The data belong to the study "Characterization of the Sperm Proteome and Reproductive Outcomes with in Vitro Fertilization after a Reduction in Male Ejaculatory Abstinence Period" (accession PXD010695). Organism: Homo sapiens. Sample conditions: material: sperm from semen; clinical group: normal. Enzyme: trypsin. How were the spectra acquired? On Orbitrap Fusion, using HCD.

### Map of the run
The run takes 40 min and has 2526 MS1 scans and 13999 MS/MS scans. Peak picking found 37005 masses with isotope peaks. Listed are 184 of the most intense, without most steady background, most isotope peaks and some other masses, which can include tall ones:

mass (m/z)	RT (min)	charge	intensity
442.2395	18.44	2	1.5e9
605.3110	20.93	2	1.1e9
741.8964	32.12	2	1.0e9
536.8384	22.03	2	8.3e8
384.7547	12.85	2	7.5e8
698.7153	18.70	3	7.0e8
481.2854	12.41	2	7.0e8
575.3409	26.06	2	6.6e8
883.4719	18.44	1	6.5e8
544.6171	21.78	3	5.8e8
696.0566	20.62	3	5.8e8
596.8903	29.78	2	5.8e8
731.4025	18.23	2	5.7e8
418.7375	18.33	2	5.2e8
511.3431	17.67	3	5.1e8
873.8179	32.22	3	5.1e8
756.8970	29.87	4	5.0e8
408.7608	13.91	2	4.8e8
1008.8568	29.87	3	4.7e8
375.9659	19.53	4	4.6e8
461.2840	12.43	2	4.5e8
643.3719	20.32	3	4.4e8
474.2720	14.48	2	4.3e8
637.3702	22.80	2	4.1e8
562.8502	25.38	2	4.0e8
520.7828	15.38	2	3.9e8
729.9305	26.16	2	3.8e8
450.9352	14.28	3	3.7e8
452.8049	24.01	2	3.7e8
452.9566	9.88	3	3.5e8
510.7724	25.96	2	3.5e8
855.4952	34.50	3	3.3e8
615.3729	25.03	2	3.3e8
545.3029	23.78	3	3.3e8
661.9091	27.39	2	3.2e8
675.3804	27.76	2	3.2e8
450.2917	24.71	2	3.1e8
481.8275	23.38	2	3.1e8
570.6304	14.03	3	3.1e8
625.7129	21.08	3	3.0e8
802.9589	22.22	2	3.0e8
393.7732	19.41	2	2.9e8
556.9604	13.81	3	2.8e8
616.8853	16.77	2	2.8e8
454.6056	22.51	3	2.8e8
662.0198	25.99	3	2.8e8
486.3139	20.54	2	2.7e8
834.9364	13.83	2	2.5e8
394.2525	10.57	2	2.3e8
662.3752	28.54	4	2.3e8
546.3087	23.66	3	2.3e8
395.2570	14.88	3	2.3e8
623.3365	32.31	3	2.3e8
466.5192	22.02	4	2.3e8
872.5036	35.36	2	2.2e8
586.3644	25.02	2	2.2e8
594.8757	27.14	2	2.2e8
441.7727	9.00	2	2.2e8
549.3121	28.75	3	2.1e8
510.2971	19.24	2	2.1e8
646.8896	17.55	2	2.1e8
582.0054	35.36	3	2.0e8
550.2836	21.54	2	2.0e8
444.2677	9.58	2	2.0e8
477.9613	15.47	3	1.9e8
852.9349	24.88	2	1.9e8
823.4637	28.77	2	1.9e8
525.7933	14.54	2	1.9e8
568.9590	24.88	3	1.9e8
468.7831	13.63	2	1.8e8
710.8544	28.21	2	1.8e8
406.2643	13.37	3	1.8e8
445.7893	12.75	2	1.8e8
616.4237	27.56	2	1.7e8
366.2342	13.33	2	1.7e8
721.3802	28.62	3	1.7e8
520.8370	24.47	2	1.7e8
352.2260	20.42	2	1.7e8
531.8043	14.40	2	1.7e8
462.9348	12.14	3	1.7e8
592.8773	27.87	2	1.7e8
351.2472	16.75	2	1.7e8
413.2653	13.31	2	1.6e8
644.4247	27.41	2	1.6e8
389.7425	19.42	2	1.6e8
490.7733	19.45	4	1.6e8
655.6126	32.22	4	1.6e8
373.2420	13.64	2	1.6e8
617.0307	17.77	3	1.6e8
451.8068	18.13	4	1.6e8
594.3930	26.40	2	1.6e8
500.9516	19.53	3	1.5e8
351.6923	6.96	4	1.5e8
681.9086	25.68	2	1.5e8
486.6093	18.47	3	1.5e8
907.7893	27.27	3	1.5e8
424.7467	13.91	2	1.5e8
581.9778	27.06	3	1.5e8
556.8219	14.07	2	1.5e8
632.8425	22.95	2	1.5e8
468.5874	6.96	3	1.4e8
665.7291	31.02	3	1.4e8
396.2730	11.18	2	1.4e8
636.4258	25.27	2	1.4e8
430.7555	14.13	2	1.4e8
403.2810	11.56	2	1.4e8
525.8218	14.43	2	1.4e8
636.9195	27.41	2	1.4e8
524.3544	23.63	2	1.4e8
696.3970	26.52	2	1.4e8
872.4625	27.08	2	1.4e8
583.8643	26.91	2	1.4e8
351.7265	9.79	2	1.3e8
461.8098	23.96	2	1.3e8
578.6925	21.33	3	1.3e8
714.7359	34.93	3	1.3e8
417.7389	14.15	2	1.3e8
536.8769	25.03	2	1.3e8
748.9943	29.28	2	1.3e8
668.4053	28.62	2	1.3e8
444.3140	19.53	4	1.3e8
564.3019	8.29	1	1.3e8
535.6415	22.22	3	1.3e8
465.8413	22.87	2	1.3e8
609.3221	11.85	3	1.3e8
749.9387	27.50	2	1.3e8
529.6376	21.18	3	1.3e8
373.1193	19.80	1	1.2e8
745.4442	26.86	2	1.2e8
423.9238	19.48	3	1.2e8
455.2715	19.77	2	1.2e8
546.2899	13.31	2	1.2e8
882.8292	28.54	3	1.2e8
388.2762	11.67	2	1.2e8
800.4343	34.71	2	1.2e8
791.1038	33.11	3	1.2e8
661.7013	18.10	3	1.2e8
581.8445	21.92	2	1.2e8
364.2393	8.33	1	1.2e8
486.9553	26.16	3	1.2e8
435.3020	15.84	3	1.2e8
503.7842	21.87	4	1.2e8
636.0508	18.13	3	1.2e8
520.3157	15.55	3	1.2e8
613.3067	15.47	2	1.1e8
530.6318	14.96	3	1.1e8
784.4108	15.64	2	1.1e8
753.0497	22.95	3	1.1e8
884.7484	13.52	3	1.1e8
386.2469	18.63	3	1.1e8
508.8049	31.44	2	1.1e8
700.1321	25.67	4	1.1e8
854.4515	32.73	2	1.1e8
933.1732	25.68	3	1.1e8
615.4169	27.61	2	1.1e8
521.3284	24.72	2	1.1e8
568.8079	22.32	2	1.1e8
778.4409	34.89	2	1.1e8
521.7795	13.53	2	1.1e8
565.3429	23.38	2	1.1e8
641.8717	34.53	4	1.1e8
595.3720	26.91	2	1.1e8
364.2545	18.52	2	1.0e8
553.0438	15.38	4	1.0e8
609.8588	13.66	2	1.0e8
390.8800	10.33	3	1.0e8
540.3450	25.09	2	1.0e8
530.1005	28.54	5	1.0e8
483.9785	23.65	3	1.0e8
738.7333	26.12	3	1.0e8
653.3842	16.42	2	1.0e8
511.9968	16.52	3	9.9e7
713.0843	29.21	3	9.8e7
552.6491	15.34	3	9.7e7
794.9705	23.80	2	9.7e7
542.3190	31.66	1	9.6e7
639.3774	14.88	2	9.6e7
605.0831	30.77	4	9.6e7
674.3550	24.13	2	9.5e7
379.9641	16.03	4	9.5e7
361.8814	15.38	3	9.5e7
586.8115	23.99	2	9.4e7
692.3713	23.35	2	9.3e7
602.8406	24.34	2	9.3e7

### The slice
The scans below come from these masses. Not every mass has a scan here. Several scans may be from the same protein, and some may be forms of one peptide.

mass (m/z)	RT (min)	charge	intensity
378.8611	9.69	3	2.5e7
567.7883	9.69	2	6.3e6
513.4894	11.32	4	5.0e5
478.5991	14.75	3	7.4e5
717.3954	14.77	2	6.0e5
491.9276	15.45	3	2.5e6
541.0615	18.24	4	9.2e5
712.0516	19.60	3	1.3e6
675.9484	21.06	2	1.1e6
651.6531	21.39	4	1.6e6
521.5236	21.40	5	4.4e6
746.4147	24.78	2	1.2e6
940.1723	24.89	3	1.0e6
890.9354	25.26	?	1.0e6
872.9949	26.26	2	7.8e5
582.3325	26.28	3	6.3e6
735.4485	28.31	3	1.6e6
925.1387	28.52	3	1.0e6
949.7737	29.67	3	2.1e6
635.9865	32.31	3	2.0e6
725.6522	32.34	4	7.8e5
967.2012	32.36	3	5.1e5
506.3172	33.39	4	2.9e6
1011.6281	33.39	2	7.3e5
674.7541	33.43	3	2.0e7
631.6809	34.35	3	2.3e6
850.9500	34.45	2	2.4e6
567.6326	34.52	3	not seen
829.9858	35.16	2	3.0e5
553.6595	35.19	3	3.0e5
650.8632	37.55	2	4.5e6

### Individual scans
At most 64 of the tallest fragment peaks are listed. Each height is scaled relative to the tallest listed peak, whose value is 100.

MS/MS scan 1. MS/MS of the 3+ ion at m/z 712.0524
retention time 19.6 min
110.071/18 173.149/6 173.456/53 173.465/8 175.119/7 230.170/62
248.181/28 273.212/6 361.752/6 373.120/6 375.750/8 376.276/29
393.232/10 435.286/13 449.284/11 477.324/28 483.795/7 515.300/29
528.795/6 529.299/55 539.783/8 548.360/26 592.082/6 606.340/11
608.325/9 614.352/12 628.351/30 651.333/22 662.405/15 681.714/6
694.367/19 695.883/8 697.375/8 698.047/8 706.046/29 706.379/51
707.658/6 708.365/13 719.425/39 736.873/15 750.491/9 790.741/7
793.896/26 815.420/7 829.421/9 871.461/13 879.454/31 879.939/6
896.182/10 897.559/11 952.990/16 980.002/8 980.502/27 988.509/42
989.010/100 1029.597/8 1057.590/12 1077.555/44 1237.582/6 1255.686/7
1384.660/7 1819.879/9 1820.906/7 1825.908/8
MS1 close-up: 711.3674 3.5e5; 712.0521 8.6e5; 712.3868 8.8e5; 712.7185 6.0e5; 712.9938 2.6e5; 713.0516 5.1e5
Identified fragments: 230.170 -> tag ion | 375.750 -> b2²⁺ | 376.276 -> y1 | 393.232 -> b1 | 449.284 -> b3²⁺ | 477.324 -> y2 | 529.299 -> b4²⁺ | 548.360 -> y3 | 628.351 -> b6²⁺ | 662.405 -> y4 | 706.046 -> precursor-H2O³⁺ | 706.379 -> precursor-NH3³⁺ | 708.365 -> b7²⁺ | 719.425 -> y5 | 736.873 -> b8²⁺ | 750.491 -> b2 | 793.896 -> b9²⁺ | 829.421 -> b10²⁺ | 871.461 -> y11²⁺ | 879.454 -> y6 | 879.939 -> b11²⁺ | 897.559 -> b3 | 980.502 -> y7 | 1029.597 -> a4 | 1057.590 -> b4 | 1077.555 -> y8 | 1237.582 -> y9 | 1255.686 -> b6 | 1384.660 -> y10
ID: [TMT6plex]-YK[TMT6plex]FC[Carbamidomethyl]PTC[Carbamidomethyl]GNATK[TMT6plex] - 0.99
From: NAD-capped RNA hydrolase NUDT12 (NUDT12, Q9BQG2)

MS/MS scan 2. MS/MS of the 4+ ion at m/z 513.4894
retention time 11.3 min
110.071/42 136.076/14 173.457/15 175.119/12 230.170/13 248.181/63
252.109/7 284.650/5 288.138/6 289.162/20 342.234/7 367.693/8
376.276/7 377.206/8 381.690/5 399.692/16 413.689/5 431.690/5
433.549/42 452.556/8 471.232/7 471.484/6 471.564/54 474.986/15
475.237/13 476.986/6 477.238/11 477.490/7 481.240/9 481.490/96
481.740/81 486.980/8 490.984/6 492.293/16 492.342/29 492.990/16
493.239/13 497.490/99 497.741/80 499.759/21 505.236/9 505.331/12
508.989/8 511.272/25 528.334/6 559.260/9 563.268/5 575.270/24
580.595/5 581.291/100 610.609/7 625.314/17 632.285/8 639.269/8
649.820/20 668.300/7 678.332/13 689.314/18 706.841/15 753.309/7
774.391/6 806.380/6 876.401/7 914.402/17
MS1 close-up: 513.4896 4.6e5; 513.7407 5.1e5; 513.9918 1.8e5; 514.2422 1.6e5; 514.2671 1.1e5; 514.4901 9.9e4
Identified fragments: no assignments
ID: unassigned

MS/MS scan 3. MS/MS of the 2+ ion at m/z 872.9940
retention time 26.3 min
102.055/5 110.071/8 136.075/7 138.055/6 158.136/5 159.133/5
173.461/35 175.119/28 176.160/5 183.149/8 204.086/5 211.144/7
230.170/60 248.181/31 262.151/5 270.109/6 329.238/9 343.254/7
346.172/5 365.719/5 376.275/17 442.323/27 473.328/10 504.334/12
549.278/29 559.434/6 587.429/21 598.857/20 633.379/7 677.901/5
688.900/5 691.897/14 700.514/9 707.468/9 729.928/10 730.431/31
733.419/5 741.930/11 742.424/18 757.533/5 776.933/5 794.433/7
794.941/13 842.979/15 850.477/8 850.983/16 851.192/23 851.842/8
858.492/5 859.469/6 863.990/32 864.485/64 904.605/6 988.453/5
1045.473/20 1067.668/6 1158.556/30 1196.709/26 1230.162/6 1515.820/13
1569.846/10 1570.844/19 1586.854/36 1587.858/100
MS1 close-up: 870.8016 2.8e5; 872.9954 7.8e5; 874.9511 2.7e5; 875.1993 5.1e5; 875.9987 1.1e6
Identified fragments: 102.055 -> immonium E | 136.075 -> immonium Y | 175.119 -> y1 | 230.170 -> tag ion | 262.151 -> y2 | 346.172 -> y3-NH3 | 549.278 -> y4 | 559.434 -> a1 | 587.429 -> b1 | 598.857 -> b6²⁺ | 691.897 -> b7²⁺ | 700.514 -> b2 | 733.419 -> b8-H2O²⁺ | 742.424 -> b8²⁺ | 757.533 -> b3 | 776.933 -> b9-H2O²⁺ | 863.990 -> precursor-H2O²⁺ | 864.485 -> precursor-NH3²⁺ | 904.605 -> b4 | 988.453 -> y7 | 1045.473 -> y8 | 1067.668 -> b5 | 1158.556 -> y9 | 1196.709 -> b6
ID: [TMT6plex]-K[TMT6plex]LGFYEWTSR - 0.99
From: Alpha-galactosidase A (GLA, P06280)

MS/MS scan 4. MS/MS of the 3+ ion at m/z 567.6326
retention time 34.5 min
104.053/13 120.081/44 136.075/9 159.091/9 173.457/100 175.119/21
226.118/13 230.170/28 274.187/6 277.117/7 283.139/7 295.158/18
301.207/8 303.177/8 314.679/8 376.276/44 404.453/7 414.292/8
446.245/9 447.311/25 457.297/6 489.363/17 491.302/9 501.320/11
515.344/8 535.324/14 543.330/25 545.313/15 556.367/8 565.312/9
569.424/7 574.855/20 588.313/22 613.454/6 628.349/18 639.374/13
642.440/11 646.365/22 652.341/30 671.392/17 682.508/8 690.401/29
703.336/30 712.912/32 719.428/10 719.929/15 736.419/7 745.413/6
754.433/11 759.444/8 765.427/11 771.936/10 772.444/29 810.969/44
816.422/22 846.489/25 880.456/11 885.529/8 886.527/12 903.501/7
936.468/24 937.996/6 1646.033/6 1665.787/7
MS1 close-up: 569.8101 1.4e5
Identified fragments: 104.053 -> immonium M | 120.081 -> immonium F | 136.075 -> immonium Y | 175.119 -> y1 | 230.170 -> tag ion | 274.187 -> y2 | 301.207 -> b1 | 414.292 -> b2 | 515.344 -> a3 | 543.330 -> b3 | 565.312 -> y4 | 652.341 -> y5 | 690.401 -> b4 | 765.427 -> y6 | 880.456 -> y7 | 936.468 -> b6
ID: [TMT6plex]-ALEFMDLSQYVR - 0.99
From: Androglobin (ADGB, Q8N7X0)

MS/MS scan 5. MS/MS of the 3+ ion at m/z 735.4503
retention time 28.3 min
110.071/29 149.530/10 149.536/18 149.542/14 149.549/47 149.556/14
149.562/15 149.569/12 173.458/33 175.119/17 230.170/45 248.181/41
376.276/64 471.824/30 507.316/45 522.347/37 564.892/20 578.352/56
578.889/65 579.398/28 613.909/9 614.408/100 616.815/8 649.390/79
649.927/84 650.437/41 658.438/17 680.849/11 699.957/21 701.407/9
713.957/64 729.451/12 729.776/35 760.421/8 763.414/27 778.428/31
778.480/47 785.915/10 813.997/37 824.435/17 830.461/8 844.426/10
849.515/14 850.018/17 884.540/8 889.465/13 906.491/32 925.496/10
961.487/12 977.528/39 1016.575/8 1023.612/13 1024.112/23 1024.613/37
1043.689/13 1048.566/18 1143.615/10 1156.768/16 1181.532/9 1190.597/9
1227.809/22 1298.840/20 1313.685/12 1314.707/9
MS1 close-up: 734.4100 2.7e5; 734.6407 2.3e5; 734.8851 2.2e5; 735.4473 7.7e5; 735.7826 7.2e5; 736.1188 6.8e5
Identified fragments: 230.170 -> tag ion | 376.276 -> y1 | 471.824 -> b4²⁺ | 507.316 -> y2 | 522.347 -> b5²⁺ | 578.352 -> y3 | 578.889 -> b6²⁺ | 614.408 -> b7²⁺ | 649.390 -> y4 | 649.927 -> b8²⁺ | 713.957 -> b9²⁺ | 729.451 -> precursor-H2O³⁺ | 729.776 -> precursor-NH3³⁺ | 760.421 -> y5-H2O | 778.428 -> y5 | 778.480 -> b10²⁺ | 813.997 -> b11²⁺ | 849.515 -> b12²⁺ | 850.018 -> b12²⁺ isotope | 889.465 -> y6-NH3 | 906.491 -> y6 | 977.528 -> y7 | 1043.689 -> b5 | 1048.566 -> y8 | 1156.768 -> b6 | 1227.809 -> b7 | 1298.840 -> b8
ID: [TMT6plex]-LK[TMT6plex]LETLAAQEAAMK[TMT6plex] - 0.99
From: Androglobin (ADGB, Q8N7X0)

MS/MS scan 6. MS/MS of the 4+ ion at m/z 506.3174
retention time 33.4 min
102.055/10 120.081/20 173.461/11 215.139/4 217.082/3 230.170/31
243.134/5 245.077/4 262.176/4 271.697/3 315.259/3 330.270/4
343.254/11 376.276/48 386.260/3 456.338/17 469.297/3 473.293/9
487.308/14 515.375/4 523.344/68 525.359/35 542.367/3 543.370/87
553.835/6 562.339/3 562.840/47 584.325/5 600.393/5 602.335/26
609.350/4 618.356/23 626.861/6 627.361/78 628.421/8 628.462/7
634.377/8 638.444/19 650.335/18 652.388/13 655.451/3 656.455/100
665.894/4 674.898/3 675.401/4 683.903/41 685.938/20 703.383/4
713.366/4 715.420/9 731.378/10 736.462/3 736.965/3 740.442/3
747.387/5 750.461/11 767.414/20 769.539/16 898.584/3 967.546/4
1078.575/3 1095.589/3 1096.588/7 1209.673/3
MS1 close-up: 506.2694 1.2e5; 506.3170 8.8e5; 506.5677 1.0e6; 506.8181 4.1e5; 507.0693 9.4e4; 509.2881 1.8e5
Identified fragments: 102.055 -> immonium E | 120.081 -> immonium F | 215.139 -> int LE-CO | 217.082 -> int DE-CO | 230.170 -> tag ion | 243.134 -> int LE | 245.077 -> int DE | 262.176 -> y2²⁺ | 315.259 -> a1 | 343.254 -> b1 | 376.276 -> y1 | 456.338 -> b2 | 469.297 -> int EK[TMT6plex]-H2O | 473.293 -> int K[TMT6plex]D | 487.308 -> int EK[TMT6plex] | 515.375 -> a3 | 523.344 -> y2 | 525.359 -> b3-H2O | 543.370 -> b3 | 553.835 -> y5-H2O²⁺ | 562.840 -> y5²⁺ | 584.325 -> int EK[TMT6plex]D-H2O | 600.393 -> int LEK[TMT6plex] | 602.335 -> int EK[TMT6plex]D | 618.356 -> y6-H2O²⁺ | 627.361 -> y6²⁺ | 628.421 -> b7²⁺ | 628.462 -> a4 | 634.377 -> y3-H2O | 638.444 -> b4-H2O | 652.388 -> y3 | 656.455 -> b4 | 674.898 -> y7-H2O²⁺ | 675.401 -> y7-H2O²⁺ isotope | 683.903 -> y7²⁺ | 685.938 -> b8²⁺ | 715.420 -> int LEK[TMT6plex]D | 731.378 -> int EK[TMT6plex]DE | 740.442 -> y8²⁺ | 750.461 -> b9²⁺ | 767.414 -> y4 | 769.539 -> b5 | 898.584 -> b6
ID: [TMT6plex]-LLSLLEK[TMT6plex]DEFK[TMT6plex] - 0.99
From: Sepiapterin reductase (SPR, P35270)

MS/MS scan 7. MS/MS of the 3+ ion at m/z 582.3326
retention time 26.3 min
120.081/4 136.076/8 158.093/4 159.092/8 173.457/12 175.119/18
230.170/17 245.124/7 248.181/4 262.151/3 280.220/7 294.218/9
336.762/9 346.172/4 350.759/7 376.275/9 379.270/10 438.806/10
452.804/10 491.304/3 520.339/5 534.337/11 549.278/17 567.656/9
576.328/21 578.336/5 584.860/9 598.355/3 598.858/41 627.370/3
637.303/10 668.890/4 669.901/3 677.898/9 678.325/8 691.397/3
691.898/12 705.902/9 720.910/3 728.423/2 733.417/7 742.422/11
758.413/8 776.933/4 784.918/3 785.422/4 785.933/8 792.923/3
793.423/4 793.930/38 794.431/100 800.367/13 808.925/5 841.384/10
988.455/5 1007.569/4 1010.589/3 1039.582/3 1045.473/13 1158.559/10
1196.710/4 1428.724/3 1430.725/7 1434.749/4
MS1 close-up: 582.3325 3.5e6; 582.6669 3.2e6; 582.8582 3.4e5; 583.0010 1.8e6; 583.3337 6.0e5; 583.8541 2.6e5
The same neutral mass as scan 3, at another charge and at about the same time. The peaks in common include that scan's b7²⁺, b8²⁺, y1, y2, y4, y7, y8 and y9.
Identified fragments: 120.081 -> immonium F | 136.076 -> immonium Y | 158.093 -> y1-NH3 | 159.092 -> immonium W | 175.119 -> y1 | 230.170 -> tag ion | 245.124 -> y2-NH3 | 262.151 -> y2 | 294.218 -> b1²⁺ | 346.172 -> y3-NH3 | 350.759 -> b2²⁺ | 379.270 -> b3²⁺ | 452.804 -> b4²⁺ | 534.337 -> b5²⁺ | 549.278 -> y4 | 576.328 -> precursor-H2O³⁺ | 598.858 -> b6²⁺ | 678.325 -> y5 | 691.898 -> b7²⁺ | 733.417 -> b8-H2O²⁺ | 742.422 -> b8²⁺ | 776.933 -> b9-H2O²⁺ | 785.933 -> b9²⁺ | 841.384 -> y6 | 988.455 -> y7 | 1045.473 -> y8 | 1158.559 -> y9 | 1196.710 -> b6
ID: [TMT6plex]-K[TMT6plex]LGFYEWTSR - 0.99
From: Alpha-galactosidase A (GLA, P06280)

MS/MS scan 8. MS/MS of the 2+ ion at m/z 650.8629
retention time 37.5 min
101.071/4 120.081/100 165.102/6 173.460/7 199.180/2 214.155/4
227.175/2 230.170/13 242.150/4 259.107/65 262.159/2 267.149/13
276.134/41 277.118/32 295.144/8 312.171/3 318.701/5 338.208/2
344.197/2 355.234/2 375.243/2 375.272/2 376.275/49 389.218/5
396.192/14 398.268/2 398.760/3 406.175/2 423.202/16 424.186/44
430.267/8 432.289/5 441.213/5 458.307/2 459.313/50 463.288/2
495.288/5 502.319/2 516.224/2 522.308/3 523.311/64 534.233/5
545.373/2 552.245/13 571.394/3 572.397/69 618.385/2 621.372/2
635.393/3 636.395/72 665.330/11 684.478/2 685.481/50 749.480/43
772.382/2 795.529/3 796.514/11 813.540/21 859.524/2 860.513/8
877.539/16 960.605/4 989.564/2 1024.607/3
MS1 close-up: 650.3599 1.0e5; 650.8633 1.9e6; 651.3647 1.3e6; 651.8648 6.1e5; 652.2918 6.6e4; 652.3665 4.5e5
Identified fragments: 101.071 -> immonium Q | 120.081 -> immonium F | 199.180 -> int LL-CO | 214.155 -> int QL-CO | 227.175 -> int LL | 230.170 -> tag ion | 242.150 -> int QL | 259.107 -> b2-H2O | 267.149 -> int FF-CO | 276.134 -> int FQ | 277.118 -> b2 | 295.144 -> int FF | 355.234 -> int QLL | 375.243 -> y4²⁺ | 376.275 -> y1 | 389.218 -> int FQL | 396.192 -> a3 | 406.175 -> b3-H2O | 423.202 -> int FFQ | 424.186 -> b3 | 459.313 -> y2-CH4SO | 523.311 -> y2 | 534.233 -> b4-H2O | 552.245 -> b4 | 572.397 -> y3-CH4SO | 618.385 -> y3-H2O | 636.395 -> y3 | 665.330 -> b5 | 685.481 -> y4-CH4SO | 749.480 -> y4 | 813.540 -> y5-CH4SO | 860.513 -> y5-NH3 | 877.539 -> y5 | 960.605 -> y6-CH4SO | 1024.607 -> y6
ID: [Acetyl]-SFFQLLM[Oxidation]K[TMT6plex] - 0.99
From: Normal mucosa of esophagus-specific gene 1 protein (NMES1, Q9C002)

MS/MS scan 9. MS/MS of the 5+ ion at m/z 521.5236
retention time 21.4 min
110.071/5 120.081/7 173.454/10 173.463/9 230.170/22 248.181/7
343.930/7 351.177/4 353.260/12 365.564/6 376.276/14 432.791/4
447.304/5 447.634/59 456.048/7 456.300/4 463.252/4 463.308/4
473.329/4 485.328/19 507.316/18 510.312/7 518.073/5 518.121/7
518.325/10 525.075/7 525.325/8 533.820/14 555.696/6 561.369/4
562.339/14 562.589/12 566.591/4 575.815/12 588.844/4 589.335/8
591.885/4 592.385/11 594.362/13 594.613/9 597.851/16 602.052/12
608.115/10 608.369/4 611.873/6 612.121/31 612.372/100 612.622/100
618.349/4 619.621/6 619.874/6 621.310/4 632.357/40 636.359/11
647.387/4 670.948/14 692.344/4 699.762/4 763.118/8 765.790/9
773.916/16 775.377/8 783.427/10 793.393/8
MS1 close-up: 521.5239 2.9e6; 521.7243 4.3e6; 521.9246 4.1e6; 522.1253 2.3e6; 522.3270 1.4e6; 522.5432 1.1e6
Identified fragments: 120.081 -> immonium F | 230.170 -> tag ion | 353.260 -> b3³⁺ | 376.276 -> y1 | 447.634 -> b6³⁺ | 485.328 -> b7³⁺ | 507.316 -> y2 | 518.121 -> precursor-NH3⁵⁺ | 518.325 -> precursor-NH3⁵⁺ isotope | 555.696 -> b9³⁺ | 575.815 -> y7²⁺ | 618.349 -> y3-H2O | 632.357 -> y8²⁺ | 636.359 -> y3 | 670.948 -> b6²⁺ | 699.762 -> b12³⁺ | 773.916 -> y11²⁺ | 783.427 -> y4
ID: [TMT6plex]-LK[TMT6plex]K[TMT6plex]PADIPNRFEMK[TMT6plex] - 0.99
From: E3 ubiquitin-protein ligase NEDD4-like (NEDD4L, Q96PU5)

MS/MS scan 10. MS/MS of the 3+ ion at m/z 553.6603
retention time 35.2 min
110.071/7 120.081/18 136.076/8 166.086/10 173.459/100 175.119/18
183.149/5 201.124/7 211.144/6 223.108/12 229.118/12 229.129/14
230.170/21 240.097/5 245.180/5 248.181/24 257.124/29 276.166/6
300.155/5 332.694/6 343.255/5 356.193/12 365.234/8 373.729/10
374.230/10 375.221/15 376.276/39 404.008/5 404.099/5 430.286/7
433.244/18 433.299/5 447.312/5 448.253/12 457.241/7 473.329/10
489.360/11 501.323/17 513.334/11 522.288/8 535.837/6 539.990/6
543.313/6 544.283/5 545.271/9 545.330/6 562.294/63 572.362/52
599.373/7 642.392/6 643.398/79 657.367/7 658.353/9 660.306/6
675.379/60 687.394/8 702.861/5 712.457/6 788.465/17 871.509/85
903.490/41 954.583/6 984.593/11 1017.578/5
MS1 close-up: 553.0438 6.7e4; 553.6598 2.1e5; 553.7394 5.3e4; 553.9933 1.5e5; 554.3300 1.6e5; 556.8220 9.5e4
Identified fragments: 175.119 -> y1 | 201.124 -> int LD-CO | 229.118 -> int LD | 230.170 -> tag ion | 276.166 -> y2 | 300.155 -> int ALD | 430.286 -> b2 | 448.253 -> y4 | 473.329 -> a3 | 501.323 -> b3 | 544.283 -> y5-H2O | 545.271 -> y5-NH3 | 562.294 -> y5 | 572.362 -> b4 | 643.398 -> b5 | 657.367 -> y6-H2O | 658.353 -> y6-NH3 | 675.379 -> y6 | 788.465 -> y7 | 871.509 -> b7 | 903.490 -> y8 | 984.593 -> b8
ID: [TMT6plex]-SLAAALDILNTATR - 0.99
From: F-box only protein 30 (FBXO30, Q8TB52)

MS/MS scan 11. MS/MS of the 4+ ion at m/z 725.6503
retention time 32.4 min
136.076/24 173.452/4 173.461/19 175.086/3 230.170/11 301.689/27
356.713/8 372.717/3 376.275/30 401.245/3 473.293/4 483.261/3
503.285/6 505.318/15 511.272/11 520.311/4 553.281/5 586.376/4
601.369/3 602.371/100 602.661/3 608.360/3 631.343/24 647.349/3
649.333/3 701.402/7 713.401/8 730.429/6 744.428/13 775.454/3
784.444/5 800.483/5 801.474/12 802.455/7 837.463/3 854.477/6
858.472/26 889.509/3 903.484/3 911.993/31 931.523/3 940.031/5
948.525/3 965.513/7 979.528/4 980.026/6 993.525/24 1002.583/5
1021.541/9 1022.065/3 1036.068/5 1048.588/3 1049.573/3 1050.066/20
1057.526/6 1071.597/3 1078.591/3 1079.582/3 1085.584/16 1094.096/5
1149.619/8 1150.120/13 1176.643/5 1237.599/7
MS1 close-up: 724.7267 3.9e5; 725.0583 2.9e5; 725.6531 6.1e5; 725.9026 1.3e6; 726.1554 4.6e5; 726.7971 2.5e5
Identified fragments: 136.076 -> immonium Y | 230.170 -> tag ion | 301.689 -> y3²⁺ | 356.713 -> y4-H2O²⁺ | 376.275 -> y1 | 473.293 -> int K[TMT6plex]D | 503.285 -> b2 | 505.318 -> y2 | 586.376 -> int DIK[TMT6plex] | 602.371 -> y3 | 631.343 -> b3 | 701.402 -> int DIK[TMT6plex]D | 713.401 -> y4-NH3 | 730.429 -> y4 | 744.428 -> b4 | 775.454 -> y9²⁺ | 784.444 -> y5-NH3 | 801.474 -> y5 | 854.477 -> b10²⁺ | 858.472 -> b5 | 889.509 -> y11²⁺ | 903.484 -> b11-NH3²⁺ | 911.993 -> b11²⁺ | 931.523 -> y12-NH3²⁺ | 940.031 -> y12²⁺ | 993.525 -> b12²⁺ | 1021.541 -> b6 | 1050.066 -> b13²⁺ | 1078.591 -> y14²⁺ | 1085.584 -> b14²⁺ | 1149.619 -> b15²⁺ | 1150.120 -> b15²⁺ isotope | 1237.599 -> b8
ID: [TMT6plex]-LC[Carbamidomethyl]QLNYTDIK[TMT6plex]DYLAQPEK[TMT6plex] - 0.99
From: NAD-capped RNA hydrolase NUDT12 (NUDT12, Q9BQG2)

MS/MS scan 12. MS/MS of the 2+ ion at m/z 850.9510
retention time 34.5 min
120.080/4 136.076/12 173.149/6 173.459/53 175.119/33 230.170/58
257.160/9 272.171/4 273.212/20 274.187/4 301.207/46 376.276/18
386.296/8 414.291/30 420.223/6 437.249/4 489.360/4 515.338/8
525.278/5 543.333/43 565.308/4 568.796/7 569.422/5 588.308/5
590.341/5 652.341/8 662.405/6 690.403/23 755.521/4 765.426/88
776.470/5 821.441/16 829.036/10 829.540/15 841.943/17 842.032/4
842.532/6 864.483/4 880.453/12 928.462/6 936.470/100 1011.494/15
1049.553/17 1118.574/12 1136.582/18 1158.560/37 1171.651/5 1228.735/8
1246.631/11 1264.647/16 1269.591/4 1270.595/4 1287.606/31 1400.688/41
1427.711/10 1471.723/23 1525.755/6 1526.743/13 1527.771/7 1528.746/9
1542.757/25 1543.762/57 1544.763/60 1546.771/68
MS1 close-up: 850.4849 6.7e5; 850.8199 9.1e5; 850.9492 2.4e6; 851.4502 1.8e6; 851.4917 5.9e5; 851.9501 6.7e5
The same neutral mass as scan 4, in a different charge state and at about the same time. The peaks in common include scan 4's b4, b6, y1, y2, y4, y5, y6 and y7.
Identified fragments: 120.080 -> immonium F | 136.076 -> immonium Y | 175.119 -> y1 | 230.170 -> tag ion | 257.160 -> y2-NH3 | 273.212 -> a1 | 274.187 -> y2 | 301.207 -> b1 | 386.296 -> a2 | 414.291 -> b2 | 420.223 -> y3-NH3 | 437.249 -> y3 | 515.338 -> a3 | 543.333 -> b3 | 565.308 -> y4 | 652.341 -> y5 | 662.405 -> a4 | 690.403 -> b4 | 765.426 -> y6 | 821.441 -> b5 | 841.943 -> precursor-H2O²⁺ | 880.453 -> y7 | 936.470 -> b6 | 1011.494 -> y8 | 1049.553 -> b7 | 1118.574 -> b8-H2O | 1136.582 -> b8 | 1158.560 -> y9 | 1246.631 -> b9-H2O | 1264.647 -> b9 | 1269.591 -> y10-H2O | 1270.595 -> y10-H2O isotope | 1287.606 -> y10 | 1400.688 -> y11 | 1427.711 -> b10
ID: [TMT6plex]-ALEFMDLSQYVR - 0.99
From: Androglobin (ADGB, Q8N7X0)

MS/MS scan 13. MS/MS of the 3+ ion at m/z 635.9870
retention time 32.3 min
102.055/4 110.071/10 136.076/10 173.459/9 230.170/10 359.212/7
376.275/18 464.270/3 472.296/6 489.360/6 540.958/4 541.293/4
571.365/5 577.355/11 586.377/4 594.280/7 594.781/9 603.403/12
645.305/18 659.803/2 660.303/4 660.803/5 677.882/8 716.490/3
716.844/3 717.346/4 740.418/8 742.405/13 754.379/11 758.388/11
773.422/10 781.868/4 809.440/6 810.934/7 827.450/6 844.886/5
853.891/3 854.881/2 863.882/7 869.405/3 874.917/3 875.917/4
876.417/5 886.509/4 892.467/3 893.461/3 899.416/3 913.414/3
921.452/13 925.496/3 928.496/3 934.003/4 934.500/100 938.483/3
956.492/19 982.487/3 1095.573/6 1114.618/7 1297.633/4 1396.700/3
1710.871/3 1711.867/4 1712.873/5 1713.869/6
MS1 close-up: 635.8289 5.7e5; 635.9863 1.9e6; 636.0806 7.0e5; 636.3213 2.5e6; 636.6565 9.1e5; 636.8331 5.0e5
Identified fragments: no assignments
ID: unknown

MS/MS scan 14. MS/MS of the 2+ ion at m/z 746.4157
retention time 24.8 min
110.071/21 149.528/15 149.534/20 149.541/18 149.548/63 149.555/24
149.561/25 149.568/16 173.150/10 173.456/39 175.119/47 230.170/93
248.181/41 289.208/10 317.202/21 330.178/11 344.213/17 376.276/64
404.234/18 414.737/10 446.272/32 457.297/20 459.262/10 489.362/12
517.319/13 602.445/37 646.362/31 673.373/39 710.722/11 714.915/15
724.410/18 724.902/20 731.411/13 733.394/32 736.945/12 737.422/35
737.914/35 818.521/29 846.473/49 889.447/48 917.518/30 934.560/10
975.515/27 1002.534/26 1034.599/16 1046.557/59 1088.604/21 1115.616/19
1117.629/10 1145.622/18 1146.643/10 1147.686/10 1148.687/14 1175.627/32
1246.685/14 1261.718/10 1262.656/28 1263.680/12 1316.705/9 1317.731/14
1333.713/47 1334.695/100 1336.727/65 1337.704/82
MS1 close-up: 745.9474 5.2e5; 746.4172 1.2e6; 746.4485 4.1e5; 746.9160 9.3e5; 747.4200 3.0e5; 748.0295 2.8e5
Identified fragments: 175.119 -> y1 | 230.170 -> tag ion | 289.208 -> a1 | 317.202 -> b1 | 330.178 -> y3-NH3 | 404.234 -> b2 | 414.737 -> y8-H2O²⁺ | 446.272 -> y4 | 517.319 -> b3 | 646.362 -> b4 | 733.394 -> b5 | 846.473 -> b6 | 917.518 -> b7 | 975.515 -> y9 | 1046.557 -> b8 | 1088.604 -> y10 | 1117.629 -> a9 | 1145.622 -> b9 | 1175.627 -> y11 | 1246.685 -> b10
ID: [TMT6plex]-SSIESLAEVTAR - 0.99
From: Protein NOXP20 (FAM114A1, Q8IWE2)

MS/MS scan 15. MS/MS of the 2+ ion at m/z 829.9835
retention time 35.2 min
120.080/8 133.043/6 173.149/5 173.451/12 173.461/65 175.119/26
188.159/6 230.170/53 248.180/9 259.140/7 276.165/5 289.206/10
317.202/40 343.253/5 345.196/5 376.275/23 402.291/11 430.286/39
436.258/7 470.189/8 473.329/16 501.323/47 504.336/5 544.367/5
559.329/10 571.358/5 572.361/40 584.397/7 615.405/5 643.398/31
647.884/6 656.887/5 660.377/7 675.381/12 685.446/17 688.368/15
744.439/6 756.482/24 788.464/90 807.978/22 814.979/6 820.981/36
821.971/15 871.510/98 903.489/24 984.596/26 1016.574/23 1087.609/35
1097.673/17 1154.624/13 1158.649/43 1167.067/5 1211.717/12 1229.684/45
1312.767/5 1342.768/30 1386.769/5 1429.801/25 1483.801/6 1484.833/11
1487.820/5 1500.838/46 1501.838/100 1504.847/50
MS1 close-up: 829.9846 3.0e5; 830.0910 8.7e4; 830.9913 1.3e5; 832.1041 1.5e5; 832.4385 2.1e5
The same neutral mass as scan 10, in a different charge state and at about the same time. The peaks in common include scan 10's b5, b7, b8, y1, y2, y6, y7 and y8.
Identified fragments: 175.119 -> y1 | 230.170 -> tag ion | 259.140 -> y2-NH3 | 276.165 -> y2 | 289.206 -> a1 | 317.202 -> b1 | 402.291 -> a2 | 430.286 -> b2 | 473.329 -> a3 | 501.323 -> b3 | 544.367 -> a4 | 572.361 -> b4 | 615.405 -> a5 | 643.398 -> b5 | 675.381 -> y6 | 756.482 -> b6 | 788.464 -> y7 | 820.981 -> precursor-H2O²⁺ | 871.510 -> b7 | 903.489 -> y8 | 984.596 -> b8 | 1016.574 -> y9 | 1087.609 -> y10 | 1097.673 -> b9 | 1158.649 -> y11 | 1211.717 -> b10 | 1229.684 -> y12 | 1312.767 -> b11 | 1342.768 -> y13
ID: [TMT6plex]-SLAAALDILNTATR - 0.99
From: F-box only protein 30 (FBXO30, Q8TB52)

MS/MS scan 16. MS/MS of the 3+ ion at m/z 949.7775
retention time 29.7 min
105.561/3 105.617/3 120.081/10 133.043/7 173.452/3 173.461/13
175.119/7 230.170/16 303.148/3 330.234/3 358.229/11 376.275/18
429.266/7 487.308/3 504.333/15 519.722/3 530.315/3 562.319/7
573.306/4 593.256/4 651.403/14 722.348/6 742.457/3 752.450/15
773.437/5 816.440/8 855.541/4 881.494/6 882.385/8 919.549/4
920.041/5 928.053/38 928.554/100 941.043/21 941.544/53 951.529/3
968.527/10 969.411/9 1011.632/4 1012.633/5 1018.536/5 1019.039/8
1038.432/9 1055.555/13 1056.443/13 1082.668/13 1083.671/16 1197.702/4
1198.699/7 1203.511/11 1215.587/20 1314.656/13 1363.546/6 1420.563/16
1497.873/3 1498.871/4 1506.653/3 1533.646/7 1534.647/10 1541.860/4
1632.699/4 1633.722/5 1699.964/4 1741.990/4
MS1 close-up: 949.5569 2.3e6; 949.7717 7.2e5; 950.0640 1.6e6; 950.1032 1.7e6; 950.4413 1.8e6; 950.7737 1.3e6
Identified fragments: 120.081 -> immonium F | 133.043 -> immonium C(cam) | 230.170 -> tag ion | 376.275 -> y1 | 487.308 -> y2-NH3 | 504.333 -> y2 | 562.319 -> b3 | 651.403 -> y3 | 722.348 -> b4 | 752.450 -> y4 | 881.494 -> y5 | 882.385 -> b5 | 968.527 -> y6 | 969.411 -> b6 | 1038.432 -> b7-H2O | 1055.555 -> y7 | 1056.443 -> b7 | 1203.511 -> b8 | 1215.587 -> y8 | 1314.656 -> y9 | 1363.546 -> b9 | 1420.563 -> b10 | 1533.646 -> b11 | 1534.647 -> b11 isotope
ID: [TMT6plex]-GFQC[Carbamidomethyl]C[Carbamidomethyl]SSFC[Carbamidomethyl]GIVC[Carbamidomethyl]SSETFQK[TMT6plex] - 0.90
From: WAP four-disulfide core domain protein 13 (WFDC13, Q8IUB5)

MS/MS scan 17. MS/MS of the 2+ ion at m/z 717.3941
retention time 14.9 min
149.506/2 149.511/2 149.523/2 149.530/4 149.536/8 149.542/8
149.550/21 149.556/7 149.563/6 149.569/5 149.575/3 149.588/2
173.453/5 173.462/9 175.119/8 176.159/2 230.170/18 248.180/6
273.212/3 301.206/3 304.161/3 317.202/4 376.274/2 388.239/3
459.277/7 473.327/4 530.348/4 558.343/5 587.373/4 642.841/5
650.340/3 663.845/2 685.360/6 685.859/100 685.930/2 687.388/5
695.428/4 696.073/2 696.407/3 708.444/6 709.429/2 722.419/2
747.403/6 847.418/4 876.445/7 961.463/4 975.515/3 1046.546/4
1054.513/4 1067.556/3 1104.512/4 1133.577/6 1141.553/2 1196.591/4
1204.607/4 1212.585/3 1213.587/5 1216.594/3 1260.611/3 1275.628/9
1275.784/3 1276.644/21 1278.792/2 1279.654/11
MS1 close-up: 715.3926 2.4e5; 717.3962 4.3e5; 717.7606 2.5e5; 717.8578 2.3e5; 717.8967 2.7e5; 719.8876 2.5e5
Identified fragments: 230.170 -> tag ion | 273.212 -> a1 | 301.206 -> b1 | 376.274 -> y1 | 388.239 -> b2 | 459.277 -> b3 | 473.327 -> y2 | 530.348 -> y3 | 558.343 -> b4 | 587.373 -> y4 | 687.388 -> b5 | 747.403 -> y5 | 847.418 -> b6 | 876.445 -> y6 | 961.463 -> b8 | 975.515 -> y7 | 1046.546 -> y8 | 1133.577 -> y9
ID: [TMT6plex]-ASAVEC[Carbamidomethyl]GGPK[TMT6plex] - 0.99
From: Rab-3A-interacting protein (RAB3IP, Q96QF0)

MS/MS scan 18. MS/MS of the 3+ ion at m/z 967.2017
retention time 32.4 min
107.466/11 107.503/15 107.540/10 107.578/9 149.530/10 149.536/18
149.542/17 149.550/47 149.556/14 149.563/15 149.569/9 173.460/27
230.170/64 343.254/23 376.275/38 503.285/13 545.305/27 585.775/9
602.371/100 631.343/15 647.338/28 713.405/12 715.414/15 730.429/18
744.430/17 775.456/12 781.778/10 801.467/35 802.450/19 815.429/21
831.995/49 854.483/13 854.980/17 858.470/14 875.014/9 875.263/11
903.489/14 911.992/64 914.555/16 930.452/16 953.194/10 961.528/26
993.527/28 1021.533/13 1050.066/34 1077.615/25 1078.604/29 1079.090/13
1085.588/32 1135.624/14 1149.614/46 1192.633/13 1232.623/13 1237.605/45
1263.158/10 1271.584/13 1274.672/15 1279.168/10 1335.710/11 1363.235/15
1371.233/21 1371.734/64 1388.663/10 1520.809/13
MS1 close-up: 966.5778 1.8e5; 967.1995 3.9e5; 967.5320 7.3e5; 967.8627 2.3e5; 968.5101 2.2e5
The same neutral mass as scan 11, in a different charge state and at about the same time. Recurring here: that scan's b13²⁺, b14²⁺, b15²⁺, y1, y3, y4, y5 and y9²⁺.
Identified fragments: 230.170 -> tag ion | 343.254 -> b1 | 376.275 -> y1 | 503.285 -> b2 | 602.371 -> y3 | 631.343 -> b3 | 713.405 -> y4-NH3 | 730.429 -> y4 | 744.430 -> b4 | 775.456 -> y9²⁺ | 801.467 -> y5 | 831.995 -> y10²⁺ | 854.483 -> b10²⁺ | 854.980 -> b10²⁺ isotope | 858.470 -> b5 | 911.992 -> b11²⁺ | 914.555 -> y6 | 961.528 -> precursor-NH3³⁺ | 993.527 -> b12²⁺ | 1021.533 -> b6 | 1050.066 -> b13²⁺ | 1077.615 -> y7 | 1085.588 -> b14²⁺ | 1149.614 -> b15²⁺ | 1192.633 -> y8 | 1237.605 -> b8 | 1279.168 -> y17²⁺
ID: [TMT6plex]-LC[Carbamidomethyl]QLNYTDIK[TMT6plex]DYLAQPEK[TMT6plex] - 0.99
From: NAD-capped RNA hydrolase NUDT12 (NUDT12, Q9BQG2)

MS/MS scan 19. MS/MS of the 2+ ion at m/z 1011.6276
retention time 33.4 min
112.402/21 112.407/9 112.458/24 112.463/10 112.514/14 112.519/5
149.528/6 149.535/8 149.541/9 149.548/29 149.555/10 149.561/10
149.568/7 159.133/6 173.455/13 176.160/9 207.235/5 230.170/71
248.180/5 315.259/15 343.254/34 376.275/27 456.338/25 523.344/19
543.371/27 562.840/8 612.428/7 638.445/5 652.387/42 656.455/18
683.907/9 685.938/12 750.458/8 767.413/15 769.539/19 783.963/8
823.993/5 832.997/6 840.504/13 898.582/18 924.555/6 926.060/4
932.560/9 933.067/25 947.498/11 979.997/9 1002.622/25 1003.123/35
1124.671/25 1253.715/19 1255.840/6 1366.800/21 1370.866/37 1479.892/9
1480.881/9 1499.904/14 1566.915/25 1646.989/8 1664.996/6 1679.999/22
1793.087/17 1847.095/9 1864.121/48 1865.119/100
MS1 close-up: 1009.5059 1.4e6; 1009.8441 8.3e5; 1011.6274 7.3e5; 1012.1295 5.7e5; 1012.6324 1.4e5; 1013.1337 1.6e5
The same neutral mass as scan 6, in a different charge state and at about the same time. Recurring here: that scan's b8²⁺, b9²⁺, y1, y2, y3, y4, y5²⁺ and y7²⁺.
Identified fragments: 230.170 -> tag ion | 315.259 -> a1 | 343.254 -> b1 | 376.275 -> y1 | 456.338 -> b2 | 523.344 -> y2 | 543.371 -> b3 | 562.840 -> y5²⁺ | 638.445 -> b4-H2O | 652.387 -> y3 | 656.455 -> b4 | 683.907 -> y7²⁺ | 685.938 -> b8²⁺ | 750.458 -> b9²⁺ | 767.413 -> y4 | 769.539 -> b5 | 783.963 -> y9²⁺ | 823.993 -> b10²⁺ | 840.504 -> y10²⁺ | 898.582 -> b6 | 1002.622 -> precursor-H2O²⁺ | 1003.123 -> precursor-H2O²⁺ isotope | 1124.671 -> y5 | 1253.715 -> y6 | 1255.840 -> b7 | 1366.800 -> y7 | 1370.866 -> b8 | 1479.892 -> y8 | 1499.904 -> b9 | 1566.915 -> y9 | 1646.989 -> b10 | 1679.999 -> y10
ID: [TMT6plex]-LLSLLEK[TMT6plex]DEFK[TMT6plex] - 0.99
From: Sepiapterin reductase (SPR, P35270)

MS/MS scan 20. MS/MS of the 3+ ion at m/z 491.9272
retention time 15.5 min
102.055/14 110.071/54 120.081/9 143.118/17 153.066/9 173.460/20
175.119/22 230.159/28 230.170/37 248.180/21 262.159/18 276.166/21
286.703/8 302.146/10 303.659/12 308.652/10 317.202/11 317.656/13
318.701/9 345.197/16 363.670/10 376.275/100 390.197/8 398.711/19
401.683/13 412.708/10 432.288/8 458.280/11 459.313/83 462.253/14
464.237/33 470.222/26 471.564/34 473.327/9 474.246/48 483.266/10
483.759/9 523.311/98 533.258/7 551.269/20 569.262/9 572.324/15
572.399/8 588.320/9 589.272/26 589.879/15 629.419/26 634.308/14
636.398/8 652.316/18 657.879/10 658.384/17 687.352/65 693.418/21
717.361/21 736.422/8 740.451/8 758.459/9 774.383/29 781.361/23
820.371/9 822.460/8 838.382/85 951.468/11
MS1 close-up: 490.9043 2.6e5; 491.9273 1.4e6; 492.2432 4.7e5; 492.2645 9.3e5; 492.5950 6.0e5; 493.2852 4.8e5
Identified fragments: 102.055 -> immonium E | 230.159 -> y2-CH4SO²⁺ | 230.170 -> tag ion | 262.159 -> y2²⁺ | 286.703 -> y3-CH4SO²⁺ | 317.202 -> b1 | 318.701 -> y3²⁺ | 376.275 -> y1 | 459.313 -> y2-CH4SO | 462.253 -> y6²⁺ | 464.237 -> b2 | 523.311 -> y2 | 533.258 -> b3-H2O | 551.269 -> b3 | 572.399 -> y3-CH4SO | 588.320 -> b4-CH4SO | 629.419 -> y4-CH4SO | 634.308 -> b4-H2O | 636.398 -> y3 | 652.316 -> b4 | 693.418 -> y4 | 717.361 -> b5-CH4SO | 758.459 -> y5-CH4SO | 774.383 -> b6-CH4SO | 781.361 -> b5 | 820.371 -> b6-H2O | 822.460 -> y5 | 838.382 -> b6 | 951.468 -> b7
ID: [TMT6plex]-SM[Oxidation]STEGLM[Oxidation]K[TMT6plex] - 0.99
From: Citrate synthase, mitochondrial (CS, O75390)

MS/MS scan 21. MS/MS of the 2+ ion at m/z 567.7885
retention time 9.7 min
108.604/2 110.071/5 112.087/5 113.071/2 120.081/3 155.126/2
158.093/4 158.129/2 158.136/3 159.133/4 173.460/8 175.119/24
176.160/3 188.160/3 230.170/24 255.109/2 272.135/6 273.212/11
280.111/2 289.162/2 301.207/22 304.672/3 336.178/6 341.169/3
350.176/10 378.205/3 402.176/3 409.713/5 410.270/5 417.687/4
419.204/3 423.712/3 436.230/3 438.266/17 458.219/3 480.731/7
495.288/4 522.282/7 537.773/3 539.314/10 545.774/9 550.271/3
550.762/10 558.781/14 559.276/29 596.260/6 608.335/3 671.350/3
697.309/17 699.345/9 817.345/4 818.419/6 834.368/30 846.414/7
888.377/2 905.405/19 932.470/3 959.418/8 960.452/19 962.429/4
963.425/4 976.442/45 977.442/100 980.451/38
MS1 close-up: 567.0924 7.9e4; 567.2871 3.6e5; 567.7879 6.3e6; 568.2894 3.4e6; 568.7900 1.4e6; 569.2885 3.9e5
Identified fragments: 110.071 -> immonium H | 112.087 -> immonium R-NH3 | 120.081 -> immonium F | 158.093 -> y1-NH3 | 175.119 -> y1 | 230.170 -> tag ion | 272.135 -> y2-NH3 | 273.212 -> a1 | 289.162 -> y2 | 301.207 -> b1 | 341.169 -> b4-H2O²⁺ | 350.176 -> b4²⁺ | 410.270 -> a2 | 417.687 -> y6²⁺ | 419.204 -> y3-NH3 | 423.712 -> b5²⁺ | 436.230 -> y3 | 438.266 -> b2 | 480.731 -> b6²⁺ | 539.314 -> b3 | 558.781 -> precursor-H2O²⁺ | 559.276 -> precursor-NH3²⁺ | 596.260 -> y4 | 671.350 -> a4 | 697.309 -> y5 | 699.345 -> b4 | 817.345 -> y6-NH3 | 818.419 -> a5 | 834.368 -> y6 | 846.414 -> b5 | 960.452 -> b6
ID: [TMT6plex]-AHTC[Carbamidomethyl]FNR - 0.99
From: E3 ubiquitin-protein ligase NEDD4-like (NEDD4L, Q96PU5) (or a close relative)

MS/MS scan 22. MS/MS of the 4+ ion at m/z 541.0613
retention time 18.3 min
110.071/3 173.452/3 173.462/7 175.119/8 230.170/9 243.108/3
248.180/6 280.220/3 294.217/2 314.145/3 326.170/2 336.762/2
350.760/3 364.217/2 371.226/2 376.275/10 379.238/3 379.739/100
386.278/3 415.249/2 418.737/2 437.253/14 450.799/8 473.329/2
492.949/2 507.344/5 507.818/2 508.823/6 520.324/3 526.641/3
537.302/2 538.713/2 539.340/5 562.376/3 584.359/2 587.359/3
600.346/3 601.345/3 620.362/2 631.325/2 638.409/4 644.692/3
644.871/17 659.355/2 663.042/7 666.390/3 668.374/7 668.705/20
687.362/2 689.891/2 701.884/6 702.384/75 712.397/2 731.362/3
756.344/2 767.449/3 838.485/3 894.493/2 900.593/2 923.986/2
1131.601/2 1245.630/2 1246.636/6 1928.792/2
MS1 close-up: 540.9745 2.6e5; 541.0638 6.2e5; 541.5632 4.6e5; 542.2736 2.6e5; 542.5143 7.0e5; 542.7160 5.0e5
Identified fragments: 175.119 -> y1 | 230.170 -> tag ion | 294.217 -> b1²⁺ | 350.760 -> b2²⁺ | 371.226 -> y4-NH3²⁺ | 379.739 -> y4²⁺ | 386.278 -> b3²⁺ | 437.253 -> y5²⁺ | 450.799 -> b4²⁺ | 507.344 -> b5²⁺ | 584.359 -> int PK[TMT6plex]E | 587.359 -> b6²⁺ | 631.325 -> y8²⁺ | 644.871 -> b7²⁺ | 663.042 -> b11³⁺ | 702.384 -> b8²⁺ | 731.362 -> y10²⁺ | 900.593 -> b4
ID: [TMT6plex]-K[TMT6plex]IAELC[Carbamidomethyl]DDPK[TMT6plex]ER - 0.99
From: Vinculin (VCL, P18206)

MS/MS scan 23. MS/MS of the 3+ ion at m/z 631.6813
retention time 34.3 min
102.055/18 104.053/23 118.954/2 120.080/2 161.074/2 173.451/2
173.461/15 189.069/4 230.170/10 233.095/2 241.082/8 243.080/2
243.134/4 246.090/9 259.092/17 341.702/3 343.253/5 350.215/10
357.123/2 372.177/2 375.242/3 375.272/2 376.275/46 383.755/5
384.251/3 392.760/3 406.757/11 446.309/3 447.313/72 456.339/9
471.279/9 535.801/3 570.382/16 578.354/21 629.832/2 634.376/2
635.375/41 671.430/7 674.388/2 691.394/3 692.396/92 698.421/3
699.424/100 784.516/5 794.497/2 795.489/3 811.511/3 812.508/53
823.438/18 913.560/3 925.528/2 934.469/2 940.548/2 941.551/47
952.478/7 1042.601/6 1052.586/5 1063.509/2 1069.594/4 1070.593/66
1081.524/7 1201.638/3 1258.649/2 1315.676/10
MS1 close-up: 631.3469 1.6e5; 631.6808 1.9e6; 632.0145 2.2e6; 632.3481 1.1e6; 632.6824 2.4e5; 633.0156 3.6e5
Identified fragments: 102.055 -> immonium E | 104.053 -> immonium M | 161.074 -> int MG-CO | 189.069 -> int MG | 230.170 -> tag ion | 241.082 -> int EE-H2O | 243.134 -> int EI | 246.090 -> int MGG | 259.092 -> int EE | 343.253 -> b1 | 372.177 -> int EIE | 376.275 -> y1 | 447.313 -> y2 | 456.339 -> b2 | 570.382 -> b3 | 578.354 -> y3 | 635.375 -> y4 | 671.430 -> a4 | 692.396 -> y5 | 699.424 -> b4 | 784.516 -> a5 | 794.497 -> b5-H2O | 795.489 -> b5-NH3 | 812.508 -> b5 | 823.438 -> y6 | 913.560 -> a6 | 934.469 -> y7-H2O | 941.551 -> b6 | 952.478 -> y7 | 1042.601 -> a7 | 1052.586 -> b7-H2O | 1063.509 -> y8-H2O | 1070.593 -> b7 | 1081.524 -> y8 | 1201.638 -> b8 | 1258.649 -> b9 | 1315.676 -> b10
ID: [TMT6plex]-LINEIEEMGGMAK[TMT6plex] - 0.99
From: Methylmalonyl-CoA mutase, mitochondrial (MMUT, P22033)

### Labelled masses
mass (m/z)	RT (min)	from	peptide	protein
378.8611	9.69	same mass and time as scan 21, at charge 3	[TMT6plex]-AHTC[Carbamidomethyl]FNR	NEDD4L (or a close relative)
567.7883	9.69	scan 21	[TMT6plex]-AHTC[Carbamidomethyl]FNR	NEDD4L (or a close relative)
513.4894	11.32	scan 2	not assigned	-
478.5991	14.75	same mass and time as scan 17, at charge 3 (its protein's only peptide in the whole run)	[TMT6plex]-ASAVEC[Carbamidomethyl]GGPK[TMT6plex]	RAB3IP (rests on one peptide)
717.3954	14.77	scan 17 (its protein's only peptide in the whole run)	[TMT6plex]-ASAVEC[Carbamidomethyl]GGPK[TMT6plex]	RAB3IP (rests on one peptide)
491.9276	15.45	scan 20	[TMT6plex]-SM[Oxidation]STEGLM[Oxidation]K[TMT6plex]	CS
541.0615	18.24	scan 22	[TMT6plex]-K[TMT6plex]IAELC[Carbamidomethyl]DDPK[TMT6plex]ER	VCL
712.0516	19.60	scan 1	[TMT6plex]-YK[TMT6plex]FC[Carbamidomethyl]PTC[Carbamidomethyl]GNATK[TMT6plex]	NUDT12
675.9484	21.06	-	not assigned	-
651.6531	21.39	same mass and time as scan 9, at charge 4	[TMT6plex]-LK[TMT6plex]K[TMT6plex]PADIPNRFEMK[TMT6plex]	NEDD4L
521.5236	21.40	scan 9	[TMT6plex]-LK[TMT6plex]K[TMT6plex]PADIPNRFEMK[TMT6plex]	NEDD4L
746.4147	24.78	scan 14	[TMT6plex]-SSIESLAEVTAR	FAM114A1
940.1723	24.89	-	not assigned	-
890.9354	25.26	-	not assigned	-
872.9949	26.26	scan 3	[TMT6plex]-K[TMT6plex]LGFYEWTSR	GLA
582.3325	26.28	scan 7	[TMT6plex]-K[TMT6plex]LGFYEWTSR	GLA
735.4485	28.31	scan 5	[TMT6plex]-LK[TMT6plex]LETLAAQEAAMK[TMT6plex]	ADGB
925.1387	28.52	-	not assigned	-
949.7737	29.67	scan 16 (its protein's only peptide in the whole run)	[TMT6plex]-GFQC[Carbamidomethyl]C[Carbamidomethyl]SSFC[Carbamidomethyl]GIVC[Carbamidomethyl]SSETFQK[TMT6plex]	WFDC13 (rests on one peptide)
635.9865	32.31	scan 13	not assigned	-
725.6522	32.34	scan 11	[TMT6plex]-LC[Carbamidomethyl]QLNYTDIK[TMT6plex]DYLAQPEK[TMT6plex]	NUDT12
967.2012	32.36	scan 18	[TMT6plex]-LC[Carbamidomethyl]QLNYTDIK[TMT6plex]DYLAQPEK[TMT6plex]	NUDT12
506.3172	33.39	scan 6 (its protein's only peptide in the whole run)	[TMT6plex]-LLSLLEK[TMT6plex]DEFK[TMT6plex]	SPR (rests on one peptide)
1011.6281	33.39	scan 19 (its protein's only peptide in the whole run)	[TMT6plex]-LLSLLEK[TMT6plex]DEFK[TMT6plex]	SPR (rests on one peptide)
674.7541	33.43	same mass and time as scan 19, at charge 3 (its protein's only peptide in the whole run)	[TMT6plex]-LLSLLEK[TMT6plex]DEFK[TMT6plex]	SPR (rests on one peptide)
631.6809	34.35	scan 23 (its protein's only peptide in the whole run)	[TMT6plex]-LINEIEEMGGMAK[TMT6plex]	MMUT (rests on one peptide)
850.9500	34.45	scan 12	[TMT6plex]-ALEFMDLSQYVR	ADGB
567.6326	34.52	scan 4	[TMT6plex]-ALEFMDLSQYVR	ADGB
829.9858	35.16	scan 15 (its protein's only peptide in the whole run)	[TMT6plex]-SLAAALDILNTATR	FBXO30 (rests on one peptide)
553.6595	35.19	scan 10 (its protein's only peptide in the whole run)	[TMT6plex]-SLAAALDILNTATR	FBXO30 (rests on one peptide)
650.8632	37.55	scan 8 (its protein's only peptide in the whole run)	[Acetyl]-SFFQLLM[Oxidation]K[TMT6plex]	NMES1 (rests on one peptide)

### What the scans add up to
- Scans 1, 11 and 18: 2 peptides of NAD-capped RNA hydrolase NUDT12 (NUDT12, Q9BQG2). These scans cover residues 176-193 and 281-292 of its 462 residues.
- Scans 4, 5 and 12: 2 peptides of Androglobin (ADGB, Q8N7X0). These scans cover residues 1534-1545 and 1633-1646 of its 1667 residues.
- Scans 9 and 21: 2 peptides of E3 ubiquitin-protein ligase NEDD4-like (NEDD4L, Q96PU5). These scans cover residues 608-621 and 939-945 of its 975 residues. 1 of the peptides could also come from a close relative.